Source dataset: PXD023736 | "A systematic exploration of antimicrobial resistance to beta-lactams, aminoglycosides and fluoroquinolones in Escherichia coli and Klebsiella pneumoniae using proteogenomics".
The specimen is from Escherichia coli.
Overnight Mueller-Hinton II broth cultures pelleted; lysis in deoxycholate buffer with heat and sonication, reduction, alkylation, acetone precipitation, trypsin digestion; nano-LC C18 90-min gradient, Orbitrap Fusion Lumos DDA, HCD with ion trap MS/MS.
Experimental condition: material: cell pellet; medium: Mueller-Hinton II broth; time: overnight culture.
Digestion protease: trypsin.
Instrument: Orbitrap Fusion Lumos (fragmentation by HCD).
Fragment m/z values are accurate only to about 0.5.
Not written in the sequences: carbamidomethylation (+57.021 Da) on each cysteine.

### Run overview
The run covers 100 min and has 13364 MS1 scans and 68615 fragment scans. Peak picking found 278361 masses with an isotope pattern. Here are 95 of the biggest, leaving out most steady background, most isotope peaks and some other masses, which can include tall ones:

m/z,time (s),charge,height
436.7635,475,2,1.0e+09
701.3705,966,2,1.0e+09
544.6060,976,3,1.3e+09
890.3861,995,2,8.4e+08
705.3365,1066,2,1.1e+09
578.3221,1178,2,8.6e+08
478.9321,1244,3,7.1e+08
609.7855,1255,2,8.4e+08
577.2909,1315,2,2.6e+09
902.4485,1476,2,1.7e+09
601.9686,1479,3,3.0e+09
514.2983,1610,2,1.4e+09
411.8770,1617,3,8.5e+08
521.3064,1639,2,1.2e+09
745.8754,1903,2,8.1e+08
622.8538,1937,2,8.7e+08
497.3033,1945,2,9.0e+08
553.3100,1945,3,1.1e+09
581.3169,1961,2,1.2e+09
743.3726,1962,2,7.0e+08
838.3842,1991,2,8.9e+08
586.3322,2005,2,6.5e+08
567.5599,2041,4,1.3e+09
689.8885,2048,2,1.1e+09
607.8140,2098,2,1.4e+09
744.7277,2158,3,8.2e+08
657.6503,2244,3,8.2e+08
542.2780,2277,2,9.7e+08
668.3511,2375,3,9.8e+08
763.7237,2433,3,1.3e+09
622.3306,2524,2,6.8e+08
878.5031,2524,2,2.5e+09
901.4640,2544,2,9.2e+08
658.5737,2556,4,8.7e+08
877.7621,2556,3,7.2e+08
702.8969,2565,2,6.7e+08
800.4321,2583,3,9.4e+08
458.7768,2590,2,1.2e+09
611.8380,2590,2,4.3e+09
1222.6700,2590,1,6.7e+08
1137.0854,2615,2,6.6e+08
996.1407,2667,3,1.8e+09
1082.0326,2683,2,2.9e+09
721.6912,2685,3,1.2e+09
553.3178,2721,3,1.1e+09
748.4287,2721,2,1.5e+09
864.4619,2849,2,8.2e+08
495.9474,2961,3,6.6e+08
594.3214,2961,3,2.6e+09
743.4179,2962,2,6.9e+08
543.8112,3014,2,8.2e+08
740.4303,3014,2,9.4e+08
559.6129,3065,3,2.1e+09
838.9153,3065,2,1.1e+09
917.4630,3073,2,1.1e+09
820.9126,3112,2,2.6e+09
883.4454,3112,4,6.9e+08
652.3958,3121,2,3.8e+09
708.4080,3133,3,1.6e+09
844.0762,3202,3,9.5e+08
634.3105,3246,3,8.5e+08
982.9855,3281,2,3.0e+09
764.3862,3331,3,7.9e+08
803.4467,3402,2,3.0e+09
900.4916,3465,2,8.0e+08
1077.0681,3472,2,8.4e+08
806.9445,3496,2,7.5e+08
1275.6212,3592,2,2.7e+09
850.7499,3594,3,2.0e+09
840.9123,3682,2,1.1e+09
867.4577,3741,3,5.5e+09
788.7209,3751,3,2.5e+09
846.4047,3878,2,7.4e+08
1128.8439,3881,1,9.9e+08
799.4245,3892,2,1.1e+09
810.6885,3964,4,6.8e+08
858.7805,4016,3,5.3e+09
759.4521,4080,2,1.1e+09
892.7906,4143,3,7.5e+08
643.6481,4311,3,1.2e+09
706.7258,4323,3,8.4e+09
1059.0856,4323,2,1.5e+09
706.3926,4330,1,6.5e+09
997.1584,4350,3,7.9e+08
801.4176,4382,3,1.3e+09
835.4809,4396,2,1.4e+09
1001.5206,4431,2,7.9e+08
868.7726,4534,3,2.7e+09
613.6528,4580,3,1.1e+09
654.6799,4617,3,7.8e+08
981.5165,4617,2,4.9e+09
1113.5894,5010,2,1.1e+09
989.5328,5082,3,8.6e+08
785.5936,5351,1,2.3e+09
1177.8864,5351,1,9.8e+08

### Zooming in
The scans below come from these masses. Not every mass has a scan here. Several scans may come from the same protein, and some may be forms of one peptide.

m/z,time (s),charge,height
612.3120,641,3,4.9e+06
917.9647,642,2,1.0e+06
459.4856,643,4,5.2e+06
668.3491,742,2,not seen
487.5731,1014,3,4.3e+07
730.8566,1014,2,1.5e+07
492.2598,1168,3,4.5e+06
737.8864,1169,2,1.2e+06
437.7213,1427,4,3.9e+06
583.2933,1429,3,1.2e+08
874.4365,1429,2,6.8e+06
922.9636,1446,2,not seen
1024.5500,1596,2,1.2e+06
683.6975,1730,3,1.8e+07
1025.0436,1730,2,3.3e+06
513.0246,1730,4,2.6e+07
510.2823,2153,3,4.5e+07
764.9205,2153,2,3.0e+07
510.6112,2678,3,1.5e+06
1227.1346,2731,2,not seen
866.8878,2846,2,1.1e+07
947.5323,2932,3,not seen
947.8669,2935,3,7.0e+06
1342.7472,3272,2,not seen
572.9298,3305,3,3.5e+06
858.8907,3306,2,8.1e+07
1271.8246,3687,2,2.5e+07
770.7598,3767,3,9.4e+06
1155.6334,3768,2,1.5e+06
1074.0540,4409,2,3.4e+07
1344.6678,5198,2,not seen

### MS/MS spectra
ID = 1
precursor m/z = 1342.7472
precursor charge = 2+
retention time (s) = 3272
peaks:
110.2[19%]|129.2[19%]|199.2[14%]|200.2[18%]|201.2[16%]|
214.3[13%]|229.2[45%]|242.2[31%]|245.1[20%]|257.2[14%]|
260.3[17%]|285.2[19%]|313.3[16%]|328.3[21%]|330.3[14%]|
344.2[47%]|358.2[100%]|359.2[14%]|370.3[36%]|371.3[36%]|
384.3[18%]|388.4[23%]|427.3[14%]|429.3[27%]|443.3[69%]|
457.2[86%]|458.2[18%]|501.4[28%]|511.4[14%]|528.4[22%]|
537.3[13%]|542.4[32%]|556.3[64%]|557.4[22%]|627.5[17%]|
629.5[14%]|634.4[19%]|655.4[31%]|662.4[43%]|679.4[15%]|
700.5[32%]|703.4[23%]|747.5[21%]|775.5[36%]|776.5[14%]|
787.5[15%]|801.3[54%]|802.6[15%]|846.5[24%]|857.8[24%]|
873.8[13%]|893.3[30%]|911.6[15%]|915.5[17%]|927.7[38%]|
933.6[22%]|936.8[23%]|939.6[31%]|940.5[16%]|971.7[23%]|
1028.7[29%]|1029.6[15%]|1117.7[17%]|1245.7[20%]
Marked peaks: y2 = 260.3, y3 = 388.4, y4 = 501.4, y5 = 629.5, y6 = 700.5, y9 = 971.7, y16++ = 873.8, b2 = 229.2, b3 = 358.2, b4 = 457.2, b5 = 556.3, b6 = 655.4, b7 = 802.6, b8 = 939.6, b14++ = 801.3, b17++ = 936.8, b19++ = 1028.7, y1-H2O = 129.2, y2-H2O = 242.2, y3-H2O = 370.3, y3-NH3 = 371.3, a3 = 330.3, a4 = 429.3, a5 = 528.4, a8 = 911.6, imm H = 110.2, b3 isotope = 359.2, b4 isotope = 458.2, b5 isotope = 557.4, b8 isotope = 940.5
Interpretation: IDEVVVFHPLGEQHIASIAQIQLK
Probability correct: 0.99
From: Chaperone protein ClpB (clpB, P63285)

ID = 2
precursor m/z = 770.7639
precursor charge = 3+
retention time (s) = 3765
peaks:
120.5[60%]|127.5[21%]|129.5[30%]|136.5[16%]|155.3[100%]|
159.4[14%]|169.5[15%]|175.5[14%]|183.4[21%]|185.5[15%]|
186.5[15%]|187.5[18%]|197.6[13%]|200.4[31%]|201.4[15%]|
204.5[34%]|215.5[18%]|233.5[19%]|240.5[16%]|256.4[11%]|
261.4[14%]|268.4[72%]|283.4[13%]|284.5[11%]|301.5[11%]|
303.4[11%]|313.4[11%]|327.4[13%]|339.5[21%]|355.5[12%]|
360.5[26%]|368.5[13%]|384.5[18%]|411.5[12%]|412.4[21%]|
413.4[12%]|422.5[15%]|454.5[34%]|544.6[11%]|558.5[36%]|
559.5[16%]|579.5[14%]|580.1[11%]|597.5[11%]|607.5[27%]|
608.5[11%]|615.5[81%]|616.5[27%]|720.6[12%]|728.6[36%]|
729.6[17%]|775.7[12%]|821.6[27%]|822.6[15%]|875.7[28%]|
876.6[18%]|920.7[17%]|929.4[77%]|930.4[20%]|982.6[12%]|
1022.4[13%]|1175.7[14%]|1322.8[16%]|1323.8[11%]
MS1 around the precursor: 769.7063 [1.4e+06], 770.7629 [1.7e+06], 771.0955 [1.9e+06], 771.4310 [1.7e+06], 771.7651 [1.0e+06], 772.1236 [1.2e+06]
Marked peaks: y2 = 204.5, y3 = 303.4, y4 = 360.5, y6 = 558.5, y7 = 615.5, y8 = 728.6, y9 = 875.7, y18++ = 929.4, y20++ = 1022.4, b2 = 155.3, b3 = 268.4, b4 = 339.5, b5 = 454.5, b8 = 821.6, b8++ = 411.5, b12 = 1175.7, b13 = 1322.8, a3 = 240.5, imm F = 120.5, y6 isotope = 559.5, y7 isotope = 616.5, y8 isotope = 729.6, b8 isotope = 822.6, y9 isotope = 876.6, b13 isotope = 1323.8
Interpretation: [+26.0157]-AGLADPNRPIGSFLFLGPTGVGK
Probability correct: 0.85
From: Chaperone protein ClpB (clpB, P63285)

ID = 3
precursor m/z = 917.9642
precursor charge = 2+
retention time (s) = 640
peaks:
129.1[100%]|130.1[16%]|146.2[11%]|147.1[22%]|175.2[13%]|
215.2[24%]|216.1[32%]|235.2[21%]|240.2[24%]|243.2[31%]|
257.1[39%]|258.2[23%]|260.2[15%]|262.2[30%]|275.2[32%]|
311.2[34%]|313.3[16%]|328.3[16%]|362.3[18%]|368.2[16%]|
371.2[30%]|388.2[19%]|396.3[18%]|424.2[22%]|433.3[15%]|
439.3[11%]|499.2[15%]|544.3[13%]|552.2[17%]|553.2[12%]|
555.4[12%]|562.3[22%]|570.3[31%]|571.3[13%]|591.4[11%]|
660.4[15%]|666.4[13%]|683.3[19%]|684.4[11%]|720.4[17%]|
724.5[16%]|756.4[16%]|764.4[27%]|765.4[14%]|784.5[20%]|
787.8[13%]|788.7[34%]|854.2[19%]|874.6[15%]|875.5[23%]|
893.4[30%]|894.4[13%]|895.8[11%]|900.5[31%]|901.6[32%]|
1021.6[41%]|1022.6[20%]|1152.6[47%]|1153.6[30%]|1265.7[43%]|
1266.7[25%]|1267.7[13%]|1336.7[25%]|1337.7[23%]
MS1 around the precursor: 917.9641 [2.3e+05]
Marked peaks: y1 = 147.1, y2 = 275.2, y3 = 362.3, y4 = 433.3, y5 = 562.3, y7 = 764.4, y8 = 893.4, y9 = 1021.6, y10 = 1152.6, y11 = 1265.7, y12 = 1336.7, b2 = 243.2, b3 = 371.2, b4 = 499.2, b5 = 570.3, b6 = 683.3, y1-H2O = 129.1, y5-H2O = 544.3, y6-NH3 = 660.4, y8-H2O = 875.5, b6-NH3 = 666.4, a2 = 215.2, b5 isotope = 571.3, y7 isotope = 765.4, y8 isotope = 894.4, y9 isotope = 1022.6, y10 isotope = 1153.6, y11 isotope = 1266.7, y12 isotope = 1337.7
Interpretation: LEQQALMKESDEASKK
Probability correct: 0.99
From: Chaperone protein ClpB (clpB, P63285)

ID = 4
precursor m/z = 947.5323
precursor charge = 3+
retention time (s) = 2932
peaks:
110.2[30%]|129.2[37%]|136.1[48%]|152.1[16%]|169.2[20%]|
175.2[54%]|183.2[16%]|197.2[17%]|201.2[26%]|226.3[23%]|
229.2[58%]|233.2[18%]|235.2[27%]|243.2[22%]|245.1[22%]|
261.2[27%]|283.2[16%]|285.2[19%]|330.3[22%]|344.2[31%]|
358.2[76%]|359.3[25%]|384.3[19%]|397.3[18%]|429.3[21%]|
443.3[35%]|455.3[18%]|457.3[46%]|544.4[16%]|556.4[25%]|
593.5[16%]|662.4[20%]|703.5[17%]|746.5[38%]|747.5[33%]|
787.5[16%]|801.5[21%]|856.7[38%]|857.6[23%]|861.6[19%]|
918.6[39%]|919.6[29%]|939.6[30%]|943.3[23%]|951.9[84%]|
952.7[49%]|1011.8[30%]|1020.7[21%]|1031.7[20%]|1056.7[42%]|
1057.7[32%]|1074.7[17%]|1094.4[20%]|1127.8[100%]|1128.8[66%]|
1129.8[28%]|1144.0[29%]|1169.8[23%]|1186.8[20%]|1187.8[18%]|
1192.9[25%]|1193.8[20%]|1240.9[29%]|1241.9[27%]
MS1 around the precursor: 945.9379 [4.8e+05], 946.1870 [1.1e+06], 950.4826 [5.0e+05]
Against scan 1, this peptide measures about 156.10 Da heavier. The peaks in common include that scan's b2, b3, b4, b5 and b8. Moved by the same mass, divided by the ion's charge: scan 1's y3 to 544.4 (y4 here), y6 to 856.7 (y7 here), y9 to 1127.8 (y10 here), y16++ to 951.9 (y17++ here).
Marked peaks: y1 = 175.2, y4 = 544.4, y7 = 856.7, y9 = 1056.7, y10 = 1127.8, y11 = 1240.9, y17++ = 951.9, y21++ = 1192.9, b2 = 229.2, b3 = 358.2, b4 = 457.3, b5 = 556.4, b8 = 939.6, y2-H2O = 285.2, a2 = 201.2, a3 = 330.3, imm H = 110.2, b3 isotope = 359.3, y9 isotope = 1057.7, y10 isotope = 1128.8, y11 isotope = 1241.9
Interpretation: IDEVVVFHPLGEQHIASIAQIQLKR
Probability correct: 0.99
From: Chaperone protein ClpB (clpB, P63285)

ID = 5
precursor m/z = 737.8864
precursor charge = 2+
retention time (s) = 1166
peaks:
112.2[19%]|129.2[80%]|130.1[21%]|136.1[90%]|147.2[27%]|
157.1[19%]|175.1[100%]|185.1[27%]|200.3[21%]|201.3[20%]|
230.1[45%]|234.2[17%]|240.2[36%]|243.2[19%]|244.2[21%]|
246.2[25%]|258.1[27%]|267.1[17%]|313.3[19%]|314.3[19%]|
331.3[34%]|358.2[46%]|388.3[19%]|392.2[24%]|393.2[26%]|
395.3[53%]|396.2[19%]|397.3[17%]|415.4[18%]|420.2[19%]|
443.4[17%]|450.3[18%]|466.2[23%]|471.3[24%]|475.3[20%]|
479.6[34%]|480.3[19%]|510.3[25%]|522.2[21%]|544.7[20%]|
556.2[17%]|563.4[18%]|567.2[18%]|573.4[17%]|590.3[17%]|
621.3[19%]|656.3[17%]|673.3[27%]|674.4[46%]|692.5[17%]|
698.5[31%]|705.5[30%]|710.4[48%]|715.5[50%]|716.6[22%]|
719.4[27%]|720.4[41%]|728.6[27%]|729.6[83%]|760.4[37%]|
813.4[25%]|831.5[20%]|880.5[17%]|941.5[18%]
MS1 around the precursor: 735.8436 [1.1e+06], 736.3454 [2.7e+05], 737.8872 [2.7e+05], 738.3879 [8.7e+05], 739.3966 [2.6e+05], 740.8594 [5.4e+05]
Marked peaks: y1 = 175.1, y2 = 331.3, y4 = 573.4, y6 = 715.5, y6++ = 358.2, b1 = 112.2, b3 = 388.3, b6 = 760.4, b7 = 831.5, y1-H2O = 157.1, y2-H2O = 313.3, y8-NH3 = 941.5, b2-NH3 = 258.1, b7-H2O or y7-NH3 = 813.4, imm Y = 136.1, y6 isotope = 716.6
Interpretation: [-17.0265]-QYIEKDAALERR
Probability correct: 0.99
From: Chaperone protein ClpB (clpB, P63285)

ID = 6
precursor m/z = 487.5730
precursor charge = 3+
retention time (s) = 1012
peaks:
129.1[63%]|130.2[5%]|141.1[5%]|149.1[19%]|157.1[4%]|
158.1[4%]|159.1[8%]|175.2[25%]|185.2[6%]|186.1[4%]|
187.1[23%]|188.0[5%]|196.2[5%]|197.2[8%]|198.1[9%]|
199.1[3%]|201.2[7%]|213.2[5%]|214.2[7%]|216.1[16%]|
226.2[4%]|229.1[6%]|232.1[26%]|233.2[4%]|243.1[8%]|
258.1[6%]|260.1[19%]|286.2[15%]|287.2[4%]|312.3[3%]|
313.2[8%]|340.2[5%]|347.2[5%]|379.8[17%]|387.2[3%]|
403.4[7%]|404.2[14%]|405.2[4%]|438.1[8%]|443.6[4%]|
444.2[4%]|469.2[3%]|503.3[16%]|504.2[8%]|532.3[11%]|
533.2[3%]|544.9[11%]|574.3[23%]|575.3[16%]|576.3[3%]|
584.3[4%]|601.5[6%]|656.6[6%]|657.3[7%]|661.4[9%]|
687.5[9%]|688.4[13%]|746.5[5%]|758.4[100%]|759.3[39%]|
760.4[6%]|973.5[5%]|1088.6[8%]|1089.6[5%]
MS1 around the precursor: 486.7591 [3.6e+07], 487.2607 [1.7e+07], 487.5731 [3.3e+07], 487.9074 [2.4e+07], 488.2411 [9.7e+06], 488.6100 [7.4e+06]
Marked peaks: y1 = 175.2, y3 = 403.4, y4 = 532.3, y5 = 661.4, y6 = 758.4, y6++ = 379.8, y8 = 973.5, y9 = 1088.6, y9++ = 544.9, y10++ = 601.5, b2 = 260.1, y1-NH3 = 158.1, b2-NH3 = 243.1, a2 = 232.1, y4 isotope = 533.2, y6 isotope = 759.3, y9 isotope = 1089.6
Interpretation: MQIDSKPEELDR
Probability correct: 0.99
From: Chaperone protein ClpB (clpB, P63285)

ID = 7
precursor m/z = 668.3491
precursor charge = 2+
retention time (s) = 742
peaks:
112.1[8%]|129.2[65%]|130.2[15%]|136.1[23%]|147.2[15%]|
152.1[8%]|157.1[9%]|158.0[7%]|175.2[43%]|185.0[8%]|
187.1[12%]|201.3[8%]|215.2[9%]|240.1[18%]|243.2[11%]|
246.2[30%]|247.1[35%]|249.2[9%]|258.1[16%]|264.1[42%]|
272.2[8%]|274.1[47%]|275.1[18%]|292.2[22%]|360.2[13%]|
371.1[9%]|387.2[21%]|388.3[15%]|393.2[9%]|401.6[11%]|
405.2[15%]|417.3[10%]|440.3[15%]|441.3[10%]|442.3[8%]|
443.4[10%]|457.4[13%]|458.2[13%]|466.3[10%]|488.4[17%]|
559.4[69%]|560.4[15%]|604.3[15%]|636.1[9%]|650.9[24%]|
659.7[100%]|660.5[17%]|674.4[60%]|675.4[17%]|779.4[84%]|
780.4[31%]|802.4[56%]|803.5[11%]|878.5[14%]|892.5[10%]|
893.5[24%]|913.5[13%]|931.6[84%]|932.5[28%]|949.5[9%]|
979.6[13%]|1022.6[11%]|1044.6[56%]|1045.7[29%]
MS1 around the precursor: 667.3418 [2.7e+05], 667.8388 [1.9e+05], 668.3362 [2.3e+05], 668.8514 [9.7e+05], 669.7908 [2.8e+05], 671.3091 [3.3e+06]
Marked peaks: y1 = 175.2, y3 = 417.3, y4 = 488.4, y5 = 559.4, y6 = 674.4, y7 = 802.4, y8 = 931.6, y8++ = 466.3, y9 = 1044.6, y10++ = 604.3, b2 = 292.2, b3 = 405.2, y1-H2O = 157.1, y8-H2O = 913.5, b2-H2O = 274.1, b3-H2O = 387.2, a2 = 264.1, p-H2O++ = 659.7, imm Y = 136.1, y5 isotope = 560.4, y6 isotope = 675.4, y7 isotope = 803.5, y8 isotope = 932.5, y9 isotope = 1045.7
Interpretation: QYIEKDAALER
Probability correct: 0.99
From: Chaperone protein ClpB (clpB, P63285)

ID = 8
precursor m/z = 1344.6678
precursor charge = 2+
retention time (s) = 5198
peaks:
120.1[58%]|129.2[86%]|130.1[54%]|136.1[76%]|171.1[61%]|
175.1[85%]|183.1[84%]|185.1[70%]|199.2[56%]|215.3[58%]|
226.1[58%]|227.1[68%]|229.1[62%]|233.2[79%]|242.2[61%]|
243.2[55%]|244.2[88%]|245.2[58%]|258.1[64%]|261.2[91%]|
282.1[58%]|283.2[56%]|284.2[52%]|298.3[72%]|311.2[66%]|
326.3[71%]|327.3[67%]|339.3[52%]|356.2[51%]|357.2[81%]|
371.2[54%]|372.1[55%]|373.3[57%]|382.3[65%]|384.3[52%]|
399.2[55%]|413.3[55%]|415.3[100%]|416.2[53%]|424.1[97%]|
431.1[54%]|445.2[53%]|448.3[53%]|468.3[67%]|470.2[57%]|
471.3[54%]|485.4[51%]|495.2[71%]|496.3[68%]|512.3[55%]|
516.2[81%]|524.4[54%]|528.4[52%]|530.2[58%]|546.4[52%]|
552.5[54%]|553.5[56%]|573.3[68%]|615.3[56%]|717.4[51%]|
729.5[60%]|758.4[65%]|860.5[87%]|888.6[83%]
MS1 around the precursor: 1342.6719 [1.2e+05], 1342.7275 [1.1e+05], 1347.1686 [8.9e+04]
Marked peaks: -
Interpretation: none found

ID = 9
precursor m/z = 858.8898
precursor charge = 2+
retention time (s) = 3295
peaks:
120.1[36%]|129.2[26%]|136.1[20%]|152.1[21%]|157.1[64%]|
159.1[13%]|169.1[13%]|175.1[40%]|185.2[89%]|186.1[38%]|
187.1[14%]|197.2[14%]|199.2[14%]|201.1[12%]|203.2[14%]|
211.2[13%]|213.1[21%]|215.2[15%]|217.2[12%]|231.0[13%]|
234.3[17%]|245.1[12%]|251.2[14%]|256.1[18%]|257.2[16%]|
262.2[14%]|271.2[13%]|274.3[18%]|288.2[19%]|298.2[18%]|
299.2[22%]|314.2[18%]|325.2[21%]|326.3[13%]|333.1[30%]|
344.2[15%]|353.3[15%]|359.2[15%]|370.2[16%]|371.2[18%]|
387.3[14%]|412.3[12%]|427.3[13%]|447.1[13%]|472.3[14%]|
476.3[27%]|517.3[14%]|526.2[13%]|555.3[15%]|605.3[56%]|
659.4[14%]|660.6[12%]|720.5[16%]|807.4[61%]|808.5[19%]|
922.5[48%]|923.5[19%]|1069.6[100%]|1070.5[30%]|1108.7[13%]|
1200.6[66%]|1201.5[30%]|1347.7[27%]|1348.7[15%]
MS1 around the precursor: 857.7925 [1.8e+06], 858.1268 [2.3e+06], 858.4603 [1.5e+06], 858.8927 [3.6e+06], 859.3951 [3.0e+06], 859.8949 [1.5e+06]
Marked peaks: y1 = 175.1, y2 = 274.3, y4 = 476.3, y5 = 605.3, y6 = 720.5, y7 = 807.4, y8 = 922.5, y9 = 1069.6, y10 = 1200.6, y11 = 1347.7, b2 = 185.2, b3 = 256.1, b4 = 370.2, b5 = 517.3, y3-H2O = 387.3, b4-NH3 = 353.3, a2 or y1-H2O = 157.1, imm F = 120.1, y7 isotope = 808.5, y8 isotope = 923.5, y9 isotope = 1070.5, y10 isotope = 1201.5, y11 isotope = 1348.7
Interpretation: ALANFMFDSDEAMVR
Probability correct: 0.99
From: Chaperone protein ClpB (clpB, P63285)

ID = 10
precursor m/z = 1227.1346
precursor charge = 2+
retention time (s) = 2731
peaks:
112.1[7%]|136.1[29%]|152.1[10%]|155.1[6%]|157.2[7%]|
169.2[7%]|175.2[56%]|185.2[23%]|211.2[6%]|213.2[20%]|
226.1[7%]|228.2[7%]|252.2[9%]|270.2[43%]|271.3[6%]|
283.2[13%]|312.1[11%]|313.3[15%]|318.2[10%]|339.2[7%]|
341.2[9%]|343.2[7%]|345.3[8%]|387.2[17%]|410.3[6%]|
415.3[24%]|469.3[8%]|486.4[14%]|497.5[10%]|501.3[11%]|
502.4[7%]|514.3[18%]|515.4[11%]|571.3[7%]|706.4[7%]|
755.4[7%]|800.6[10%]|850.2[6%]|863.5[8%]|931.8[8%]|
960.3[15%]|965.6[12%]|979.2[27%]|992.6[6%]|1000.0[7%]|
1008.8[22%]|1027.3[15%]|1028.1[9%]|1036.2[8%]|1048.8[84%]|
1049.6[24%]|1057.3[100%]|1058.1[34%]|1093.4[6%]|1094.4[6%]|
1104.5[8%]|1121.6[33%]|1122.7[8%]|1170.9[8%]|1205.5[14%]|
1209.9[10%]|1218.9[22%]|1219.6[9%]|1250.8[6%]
Marked peaks: y1 = 175.2, y4 = 501.3, y10 = 1121.6, y11 = 1250.8, y14++ = 800.6, y17++ = 960.3, y18++ = 1008.8, y19++ = 1057.3, b2 = 213.2, b3 = 270.2, b4 = 341.2, b8 = 755.4, y1-H2O = 157.2, y10-NH3 = 1104.5, b3-H2O = 252.2, a2 = 185.2, a5 = 410.3, a4 or y2-H2O = 313.3, imm Y = 136.1, y10 isotope = 1122.7
Interpretation: LVGAPPGYVGYEEGGYLTEAVRR
Probability correct: 0.90
From: Chaperone protein ClpB (clpB, P63285)

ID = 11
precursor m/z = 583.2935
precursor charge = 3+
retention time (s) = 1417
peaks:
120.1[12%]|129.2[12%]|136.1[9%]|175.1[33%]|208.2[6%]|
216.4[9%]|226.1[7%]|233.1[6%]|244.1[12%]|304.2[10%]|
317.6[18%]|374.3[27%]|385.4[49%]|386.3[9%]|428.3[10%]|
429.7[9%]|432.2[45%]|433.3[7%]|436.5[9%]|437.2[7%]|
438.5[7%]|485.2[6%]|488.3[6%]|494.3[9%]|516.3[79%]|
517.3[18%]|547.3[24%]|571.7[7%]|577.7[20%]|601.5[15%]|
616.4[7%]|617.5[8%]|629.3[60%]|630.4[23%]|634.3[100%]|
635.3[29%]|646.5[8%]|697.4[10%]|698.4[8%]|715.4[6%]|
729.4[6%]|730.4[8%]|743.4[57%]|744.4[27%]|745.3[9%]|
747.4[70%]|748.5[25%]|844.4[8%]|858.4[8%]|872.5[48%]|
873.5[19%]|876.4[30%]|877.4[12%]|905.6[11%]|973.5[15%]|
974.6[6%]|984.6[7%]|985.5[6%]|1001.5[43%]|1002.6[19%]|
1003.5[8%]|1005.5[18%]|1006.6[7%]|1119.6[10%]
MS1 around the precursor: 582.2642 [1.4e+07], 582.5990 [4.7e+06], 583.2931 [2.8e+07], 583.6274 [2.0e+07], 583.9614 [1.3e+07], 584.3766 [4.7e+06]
Marked peaks: y1 = 175.1, y2 = 304.2, y3 = 432.2, y4 = 547.3, y5 = 634.3, y5++ = 317.6, y6 = 747.4, y7 = 876.4, y8 = 1005.5, y9 = 1119.6, b3 = 385.4, b4 = 516.3, b5 = 629.3, b6 = 743.4, b7 = 872.5, b7++ = 437.2, b8 = 1001.5, b10++ = 601.5, y5-H2O = 616.4, y6-H2O = 729.4, y6-NH3 = 730.4, y7-H2O = 858.4, b8-NH3 = 984.6, a1 = 129.2, a4 = 488.3, a6 = 715.4, p-H2O+++ = 577.7, b3 isotope = 386.3, y3 isotope = 433.3, b4 isotope = 517.3, b5 isotope = 630.4, y5 isotope = 635.3, b6 isotope = 744.4, y6 isotope = 748.5, b7 isotope = 873.5, y7 isotope = 877.4, b8 isotope = 1002.6, y8 isotope = 1006.6
Interpretation: RLDMLNEELSDKER
Probability correct: 0.99
From: Chaperone protein ClpB (clpB, P63285)

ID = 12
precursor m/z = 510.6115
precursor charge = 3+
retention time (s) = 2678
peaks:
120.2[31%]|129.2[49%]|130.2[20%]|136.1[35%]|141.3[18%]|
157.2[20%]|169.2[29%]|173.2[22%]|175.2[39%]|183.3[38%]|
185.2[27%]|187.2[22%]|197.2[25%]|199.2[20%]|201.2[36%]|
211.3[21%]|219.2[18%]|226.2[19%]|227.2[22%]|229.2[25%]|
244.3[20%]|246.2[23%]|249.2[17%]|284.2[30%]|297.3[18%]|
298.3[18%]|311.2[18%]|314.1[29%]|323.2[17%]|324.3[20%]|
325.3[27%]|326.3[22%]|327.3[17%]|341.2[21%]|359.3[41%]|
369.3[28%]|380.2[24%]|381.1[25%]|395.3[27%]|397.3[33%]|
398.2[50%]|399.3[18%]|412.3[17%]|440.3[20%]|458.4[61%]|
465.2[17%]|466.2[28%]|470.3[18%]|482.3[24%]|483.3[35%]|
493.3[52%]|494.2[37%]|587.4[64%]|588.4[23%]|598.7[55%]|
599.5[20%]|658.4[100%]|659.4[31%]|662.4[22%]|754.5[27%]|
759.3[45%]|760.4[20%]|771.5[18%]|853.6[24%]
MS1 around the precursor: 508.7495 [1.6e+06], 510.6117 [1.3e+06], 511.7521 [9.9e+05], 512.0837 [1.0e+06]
Marked peaks: y1 = 175.2, y2 = 246.2, y3 = 359.3, y4 = 458.4, y5 = 587.4, y6 = 658.4, y7 = 771.5, b2 = 244.3, b7 = 759.3, b7++ = 380.2, y7-NH3 = 754.5, b2-NH3 = 227.2, b3-H2O = 325.3, y5 isotope = 588.4, y6 isotope = 659.4, b7 isotope = 760.4
Interpretation: N[+0.9840]KVTDAEIAEVLAR
Probability correct: 0.95
From: Chaperone protein ClpB (clpB, P63285)

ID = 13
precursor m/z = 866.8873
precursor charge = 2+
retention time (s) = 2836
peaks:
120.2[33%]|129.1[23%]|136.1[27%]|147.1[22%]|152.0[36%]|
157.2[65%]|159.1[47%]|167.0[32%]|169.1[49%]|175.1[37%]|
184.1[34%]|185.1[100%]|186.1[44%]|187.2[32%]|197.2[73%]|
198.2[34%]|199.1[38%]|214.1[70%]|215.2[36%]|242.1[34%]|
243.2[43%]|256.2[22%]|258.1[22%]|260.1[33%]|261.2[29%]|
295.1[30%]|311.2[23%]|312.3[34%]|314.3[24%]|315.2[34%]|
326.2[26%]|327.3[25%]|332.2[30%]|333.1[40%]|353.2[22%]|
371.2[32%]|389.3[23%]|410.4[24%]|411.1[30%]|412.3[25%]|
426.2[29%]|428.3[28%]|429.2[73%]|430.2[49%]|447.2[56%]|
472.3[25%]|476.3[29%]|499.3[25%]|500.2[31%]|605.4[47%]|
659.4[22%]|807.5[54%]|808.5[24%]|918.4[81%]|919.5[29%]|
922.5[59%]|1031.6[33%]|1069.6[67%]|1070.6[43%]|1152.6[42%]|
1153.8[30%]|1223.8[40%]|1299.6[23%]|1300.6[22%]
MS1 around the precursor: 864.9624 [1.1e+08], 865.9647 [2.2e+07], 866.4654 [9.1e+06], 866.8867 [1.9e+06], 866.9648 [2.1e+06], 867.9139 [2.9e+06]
Against scan 9, the neutral mass is about 15.99 Da heavier. Recurring here: scan 9's b2, b3, y1, y4, y5, y7, y8 and y9.
Marked peaks: y1 = 175.1, y4 = 476.3, y5 = 605.4, y7 = 807.5, y8 = 922.5, y9 = 1069.6, b2 = 185.1, b3 = 256.2, b4-NH3 = 353.2, b5-H2O = 499.3, a2 or y1-H2O = 157.2, imm F = 120.2, y7 isotope = 808.5, y9 isotope = 1070.6
Interpretation: ALANFM[+15.9949]FDSDEAMVR
Probability correct: 0.99
From: Chaperone protein ClpB (clpB, P63285)

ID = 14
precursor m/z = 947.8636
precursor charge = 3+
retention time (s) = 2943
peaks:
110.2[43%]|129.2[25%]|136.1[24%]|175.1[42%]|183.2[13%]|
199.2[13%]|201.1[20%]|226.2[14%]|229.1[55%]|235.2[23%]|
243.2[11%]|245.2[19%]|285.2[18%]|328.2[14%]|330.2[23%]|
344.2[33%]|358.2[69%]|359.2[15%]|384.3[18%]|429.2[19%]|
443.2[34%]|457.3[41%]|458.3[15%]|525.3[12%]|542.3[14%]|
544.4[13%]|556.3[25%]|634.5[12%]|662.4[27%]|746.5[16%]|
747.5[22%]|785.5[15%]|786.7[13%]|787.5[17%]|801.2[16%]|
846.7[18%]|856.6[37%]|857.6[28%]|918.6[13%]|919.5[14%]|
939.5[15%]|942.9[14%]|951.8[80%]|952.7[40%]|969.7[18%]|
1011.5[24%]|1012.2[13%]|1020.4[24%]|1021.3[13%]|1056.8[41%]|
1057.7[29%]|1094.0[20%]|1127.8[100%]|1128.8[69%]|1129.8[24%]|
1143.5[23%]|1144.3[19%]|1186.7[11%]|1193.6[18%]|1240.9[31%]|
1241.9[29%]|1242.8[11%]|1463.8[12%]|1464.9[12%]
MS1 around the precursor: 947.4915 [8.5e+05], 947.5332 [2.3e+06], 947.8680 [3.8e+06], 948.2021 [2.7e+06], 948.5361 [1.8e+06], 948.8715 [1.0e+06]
Against scan 4, the neutral mass is about 0.99 Da heavier. The peaks in common include that scan's b8, y1, y4, y7, y9, y10, y11 and y17++.
Marked peaks: y1 = 175.1, y4 = 544.4, y6 = 785.5, y7 = 856.6, y8 = 969.7, y9 = 1056.8, y10 = 1127.8, y11 = 1240.9, y17++ = 951.8, y20++ = 1143.5, y21++ = 1193.6, b2 = 229.1, b3 = 358.2, b4 = 457.3, b5 = 556.3, b6++ = 328.2, b8 = 939.5, y2-H2O = 285.2, a2 = 201.1, a3 = 330.2, imm H = 110.2, b3 isotope = 359.2, b4 isotope = 458.3, y9 isotope = 1057.7, y10 isotope = 1128.8, y11 isotope = 1241.9
Interpretation: IDEVVVFHPLGEQ[+0.9840]HIASIAQIQLKR
Probability correct: 0.55
Not ruled out: IDEVVVFHPLGEQHIASIAQIQLKR at M+1 [0.35]
From: Chaperone protein ClpB (clpB, P63285)

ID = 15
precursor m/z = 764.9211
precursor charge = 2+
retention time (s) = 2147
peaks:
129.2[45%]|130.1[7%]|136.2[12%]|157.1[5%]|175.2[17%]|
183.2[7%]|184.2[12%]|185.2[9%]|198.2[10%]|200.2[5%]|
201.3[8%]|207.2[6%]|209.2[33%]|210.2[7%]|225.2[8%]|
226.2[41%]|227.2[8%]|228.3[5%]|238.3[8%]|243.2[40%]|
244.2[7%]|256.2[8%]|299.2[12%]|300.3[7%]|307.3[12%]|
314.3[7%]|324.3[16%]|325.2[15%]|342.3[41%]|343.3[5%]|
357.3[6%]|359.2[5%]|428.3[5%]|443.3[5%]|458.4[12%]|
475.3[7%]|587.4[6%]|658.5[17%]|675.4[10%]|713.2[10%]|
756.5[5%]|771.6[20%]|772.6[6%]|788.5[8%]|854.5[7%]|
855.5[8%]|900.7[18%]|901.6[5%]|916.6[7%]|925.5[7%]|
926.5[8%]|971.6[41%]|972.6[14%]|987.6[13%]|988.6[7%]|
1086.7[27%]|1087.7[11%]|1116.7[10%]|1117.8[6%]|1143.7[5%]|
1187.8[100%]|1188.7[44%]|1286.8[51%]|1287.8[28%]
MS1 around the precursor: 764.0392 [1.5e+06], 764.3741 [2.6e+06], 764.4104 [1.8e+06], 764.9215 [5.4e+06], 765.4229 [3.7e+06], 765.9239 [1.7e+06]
Relative to scan 12, the neutral mass is about 0.99 Da lighter. Recurring here: scan 12's y1, y3, y4, y5, y6 and y7.
Marked peaks: y1 = 175.2, y3 = 359.2, y4 = 458.4, y5 = 587.4, y6 = 658.5, y7 = 771.6, y8 = 900.7, y9 = 971.6, y10 = 1086.7, y11 = 1187.8, y12 = 1286.8, b2 = 243.2, b3 = 342.3, b4 = 443.3, y1-H2O = 157.1, b2-H2O = 225.2, b2-NH3 = 226.2, b3-H2O = 324.3, b8-NH3 = 854.5, b9-NH3 = 925.5, a3 = 314.3, y7 isotope = 772.6, y8 isotope = 901.6, y9 isotope = 972.6, y10 isotope = 1087.7, y11 isotope = 1188.7, y12 isotope = 1287.8
Interpretation: NKVTDAEIAEVLAR
Probability correct: 0.99
From: Chaperone protein ClpB (clpB, P63285)

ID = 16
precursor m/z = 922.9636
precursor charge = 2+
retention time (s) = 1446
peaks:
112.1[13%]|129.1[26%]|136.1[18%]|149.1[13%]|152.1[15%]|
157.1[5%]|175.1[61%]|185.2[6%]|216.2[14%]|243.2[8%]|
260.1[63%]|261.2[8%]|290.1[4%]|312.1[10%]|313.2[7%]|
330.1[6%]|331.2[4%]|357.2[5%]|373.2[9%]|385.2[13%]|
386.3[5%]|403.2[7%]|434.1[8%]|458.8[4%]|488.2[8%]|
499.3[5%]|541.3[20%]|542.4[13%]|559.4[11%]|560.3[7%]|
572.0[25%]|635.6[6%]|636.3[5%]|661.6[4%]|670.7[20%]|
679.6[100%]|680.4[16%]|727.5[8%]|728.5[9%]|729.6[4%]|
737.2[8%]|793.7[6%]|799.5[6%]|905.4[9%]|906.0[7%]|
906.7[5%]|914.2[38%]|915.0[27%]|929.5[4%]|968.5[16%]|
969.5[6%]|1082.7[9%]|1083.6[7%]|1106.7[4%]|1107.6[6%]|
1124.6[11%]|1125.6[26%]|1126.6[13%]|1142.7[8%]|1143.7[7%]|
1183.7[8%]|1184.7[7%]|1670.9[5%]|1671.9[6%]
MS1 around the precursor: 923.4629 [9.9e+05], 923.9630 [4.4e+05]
Against scan 6, this peptide measures about 384.22 Da heavier. Recurring here: that scan's b2, y1 and y3. Moved by the same mass, divided by the ion's charge: scan 6's y6 to 1142.7 (y9 here), y6++ to 572.0 (y9++ here), y9++ to 737.2 (y12++ here), y10++ to 793.7 (y13++ here).
Marked peaks: y1 = 175.1, y2 = 290.1, y3 = 403.2, y4 = 559.4, y7++ = 458.8, y9 = 1142.7, y9++ = 572.0, y11++ = 679.6, y12++ = 737.2, y13++ = 793.7, b2 = 260.1, b3 = 373.2, b4 = 488.2, b8 = 929.5, b14 = 1670.9, y1-H2O = 157.1, y3-H2O = 385.2, y4-H2O = 541.3, y9-H2O = 1124.6, y9-NH3 = 1125.6, b2-NH3 = 243.2, p-H2O++ = 914.2, y9-NH3 isotope = 1126.6, b14 isotope = 1671.9
Interpretation: MQIDSKPEELDRLDR
Probability correct: 0.99
From: Chaperone protein ClpB (clpB, P63285)

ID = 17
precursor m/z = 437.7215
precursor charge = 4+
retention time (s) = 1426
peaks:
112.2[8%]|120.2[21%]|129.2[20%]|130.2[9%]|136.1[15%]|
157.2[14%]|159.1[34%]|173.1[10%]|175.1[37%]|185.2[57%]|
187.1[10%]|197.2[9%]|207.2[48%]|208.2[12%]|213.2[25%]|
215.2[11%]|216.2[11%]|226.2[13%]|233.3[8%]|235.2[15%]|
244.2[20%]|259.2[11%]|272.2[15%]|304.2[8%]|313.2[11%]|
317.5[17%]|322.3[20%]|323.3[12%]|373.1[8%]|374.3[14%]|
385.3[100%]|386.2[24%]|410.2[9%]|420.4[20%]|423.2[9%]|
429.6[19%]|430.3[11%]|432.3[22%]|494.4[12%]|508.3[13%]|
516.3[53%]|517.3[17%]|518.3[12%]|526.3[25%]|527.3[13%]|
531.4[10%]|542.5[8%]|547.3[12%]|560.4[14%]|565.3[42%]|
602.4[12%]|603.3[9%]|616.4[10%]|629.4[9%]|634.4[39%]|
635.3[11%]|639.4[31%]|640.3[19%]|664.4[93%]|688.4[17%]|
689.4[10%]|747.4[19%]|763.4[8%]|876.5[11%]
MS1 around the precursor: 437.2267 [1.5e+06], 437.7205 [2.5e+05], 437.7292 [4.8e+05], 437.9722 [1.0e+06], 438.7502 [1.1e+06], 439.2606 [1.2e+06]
The same neutral mass as scan 11, at another charge and at about the same time. Shared peaks include scan 11's b5, y1, y2, y3, y4, y5, y6 and y7.
Marked peaks: y1 = 175.1, y2 = 304.2, y3 = 432.3, y4 = 547.3, y5 = 634.4, y6 = 747.4, y7 = 876.5, y9++ = 560.4, b3 = 385.3, b4 = 516.3, b5 = 629.4, y1-H2O = 157.2, y6++ or y9+++ = 374.3, b3 isotope = 386.2, b4 isotope = 517.3, y5 isotope = 635.3
Interpretation: RLDMLNEELSDKER
Probability correct: 0.99
From: Chaperone protein ClpB (clpB, P63285)

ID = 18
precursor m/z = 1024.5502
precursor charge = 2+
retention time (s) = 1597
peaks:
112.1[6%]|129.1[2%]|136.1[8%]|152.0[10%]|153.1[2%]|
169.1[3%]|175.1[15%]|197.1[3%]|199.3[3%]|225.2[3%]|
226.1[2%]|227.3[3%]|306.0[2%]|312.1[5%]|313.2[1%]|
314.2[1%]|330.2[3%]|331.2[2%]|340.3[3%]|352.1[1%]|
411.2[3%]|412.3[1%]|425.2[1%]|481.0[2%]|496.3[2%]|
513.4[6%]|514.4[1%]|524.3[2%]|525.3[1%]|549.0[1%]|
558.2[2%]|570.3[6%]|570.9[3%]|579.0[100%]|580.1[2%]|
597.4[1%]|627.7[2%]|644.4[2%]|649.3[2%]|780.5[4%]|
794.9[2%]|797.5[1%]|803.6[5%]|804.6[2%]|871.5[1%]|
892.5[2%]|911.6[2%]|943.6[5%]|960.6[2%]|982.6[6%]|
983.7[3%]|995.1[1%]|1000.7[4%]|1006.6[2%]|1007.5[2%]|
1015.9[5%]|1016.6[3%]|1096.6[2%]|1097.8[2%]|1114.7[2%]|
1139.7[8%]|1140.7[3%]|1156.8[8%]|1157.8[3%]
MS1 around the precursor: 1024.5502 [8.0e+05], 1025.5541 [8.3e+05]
Marked peaks: y1 = 175.1, y4 = 513.4, y8 = 960.6, y10 = 1156.8, y10++ = 579.0, y14++ = 803.6, b2 = 227.3, b8 = 892.5, y7-NH3 = 780.5, y8-NH3 = 943.6, y10-NH3 = 1139.7, a2 = 199.3, imm Y = 136.1, y4 isotope = 514.4, y10-NH3 isotope = 1140.7, y10 isotope = 1157.8
Interpretation: LLSENGYDPVYGARPLKR
Probability correct: 0.90
From: Chaperone protein ClpB (clpB, P63285)

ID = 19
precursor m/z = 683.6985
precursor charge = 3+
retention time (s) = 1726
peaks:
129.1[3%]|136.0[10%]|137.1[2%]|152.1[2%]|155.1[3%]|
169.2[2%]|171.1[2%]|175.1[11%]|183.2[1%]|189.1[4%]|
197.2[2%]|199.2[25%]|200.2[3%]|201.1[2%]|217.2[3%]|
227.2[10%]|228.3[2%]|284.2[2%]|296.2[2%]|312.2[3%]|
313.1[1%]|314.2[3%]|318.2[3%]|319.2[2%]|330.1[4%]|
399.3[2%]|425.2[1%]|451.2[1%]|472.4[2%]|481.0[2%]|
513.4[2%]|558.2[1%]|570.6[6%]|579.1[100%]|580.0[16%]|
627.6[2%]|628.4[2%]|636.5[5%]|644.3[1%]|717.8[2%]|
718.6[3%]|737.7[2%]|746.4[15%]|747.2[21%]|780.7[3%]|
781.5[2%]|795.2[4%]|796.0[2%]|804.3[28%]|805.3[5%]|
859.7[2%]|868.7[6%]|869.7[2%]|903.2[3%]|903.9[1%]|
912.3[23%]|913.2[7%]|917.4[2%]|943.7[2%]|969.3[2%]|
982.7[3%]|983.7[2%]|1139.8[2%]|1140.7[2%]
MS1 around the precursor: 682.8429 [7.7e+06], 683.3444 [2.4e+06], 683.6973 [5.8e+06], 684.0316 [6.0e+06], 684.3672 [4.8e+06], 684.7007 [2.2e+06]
Against scan 18, this peptide measures about 0.99 Da heavier. Recurring here: that scan's b2, y1, y4 and y10++.
Marked peaks: y1 = 175.1, y2++ = 152.1, y4 = 513.4, y10++ = 579.1, y11++ = 636.5, y12++ = 717.8, y13++ = 746.4, y14++ = 804.3, y15++ = 868.7, y16++ = 912.3, b2 = 227.2, b3 = 314.2, a2 = 199.2, imm Y = 136.0
Interpretation: LLSEN[+0.9840]GYDPVYGARPLKR
Probability correct: 0.90
From: Chaperone protein ClpB (clpB, P63285)

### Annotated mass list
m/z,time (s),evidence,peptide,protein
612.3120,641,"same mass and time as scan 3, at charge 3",LEQQALMKESDEASKK,clpB
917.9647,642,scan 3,LEQQALMKESDEASKK,clpB
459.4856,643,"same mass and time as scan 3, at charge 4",LEQQALMKESDEASKK,clpB
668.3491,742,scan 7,QYIEKDAALER,clpB
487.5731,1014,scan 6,MQIDSKPEELDR,clpB
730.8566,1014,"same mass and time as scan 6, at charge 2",MQIDSKPEELDR,clpB
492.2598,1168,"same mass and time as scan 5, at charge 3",[-17.0265]-QYIEKDAALERR,clpB
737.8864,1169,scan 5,[-17.0265]-QYIEKDAALERR,clpB
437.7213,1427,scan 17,RLDMLNEELSDKER,clpB
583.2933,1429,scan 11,RLDMLNEELSDKER,clpB
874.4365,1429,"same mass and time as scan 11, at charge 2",RLDMLNEELSDKER,clpB
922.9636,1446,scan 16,MQIDSKPEELDRLDR,clpB
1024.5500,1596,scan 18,LLSENGYDPVYGARPLKR,clpB
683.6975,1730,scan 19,LLSEN[+0.9840]GYDPVYGARPLKR,clpB
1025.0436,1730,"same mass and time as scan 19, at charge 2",LLSEN[+0.9840]GYDPVYGARPLKR,clpB
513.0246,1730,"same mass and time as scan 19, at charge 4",LLSEN[+0.9840]GYDPVYGARPLKR,clpB
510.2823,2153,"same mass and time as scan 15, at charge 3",NKVTDAEIAEVLAR,clpB
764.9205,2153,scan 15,NKVTDAEIAEVLAR,clpB
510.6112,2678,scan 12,N[+0.9840]KVTDAEIAEVLAR,clpB
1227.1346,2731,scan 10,LVGAPPGYVGYEEGGYLTEAVRR,clpB
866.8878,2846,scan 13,ALANFM[+15.9949]FDSDEAMVR,clpB
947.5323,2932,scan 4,IDEVVVFHPLGEQHIASIAQIQLKR,clpB
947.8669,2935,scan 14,IDEVVVFHPLGEQ[+0.9840]HIASIAQIQLKR (modification uncertain),clpB
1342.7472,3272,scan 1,IDEVVVFHPLGEQHIASIAQIQLK,clpB
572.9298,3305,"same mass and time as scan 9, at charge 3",ALANFMFDSDEAMVR,clpB
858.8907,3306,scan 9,ALANFMFDSDEAMVR,clpB
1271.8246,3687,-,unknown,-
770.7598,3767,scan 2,[+26.0157]-AGLADPNRPIGSFLFLGPTGVGK,clpB
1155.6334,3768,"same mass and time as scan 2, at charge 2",[+26.0157]-AGLADPNRPIGSFLFLGPTGVGK,clpB
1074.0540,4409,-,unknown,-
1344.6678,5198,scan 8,unknown,-

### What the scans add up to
- Scans 1, 2, 3, 4, 5, 6, 7, 9, 10, 11, 12, 13, 14, 15, 16, 17, 18 and 19: 13 peptides of Chaperone protein ClpB (clpB, P63285). These scans cover residues 321-332, 403-417, 424-453, 529-542, 589-611, 617-631, 646-668, 757-781 and 802-819 of its 857 residues.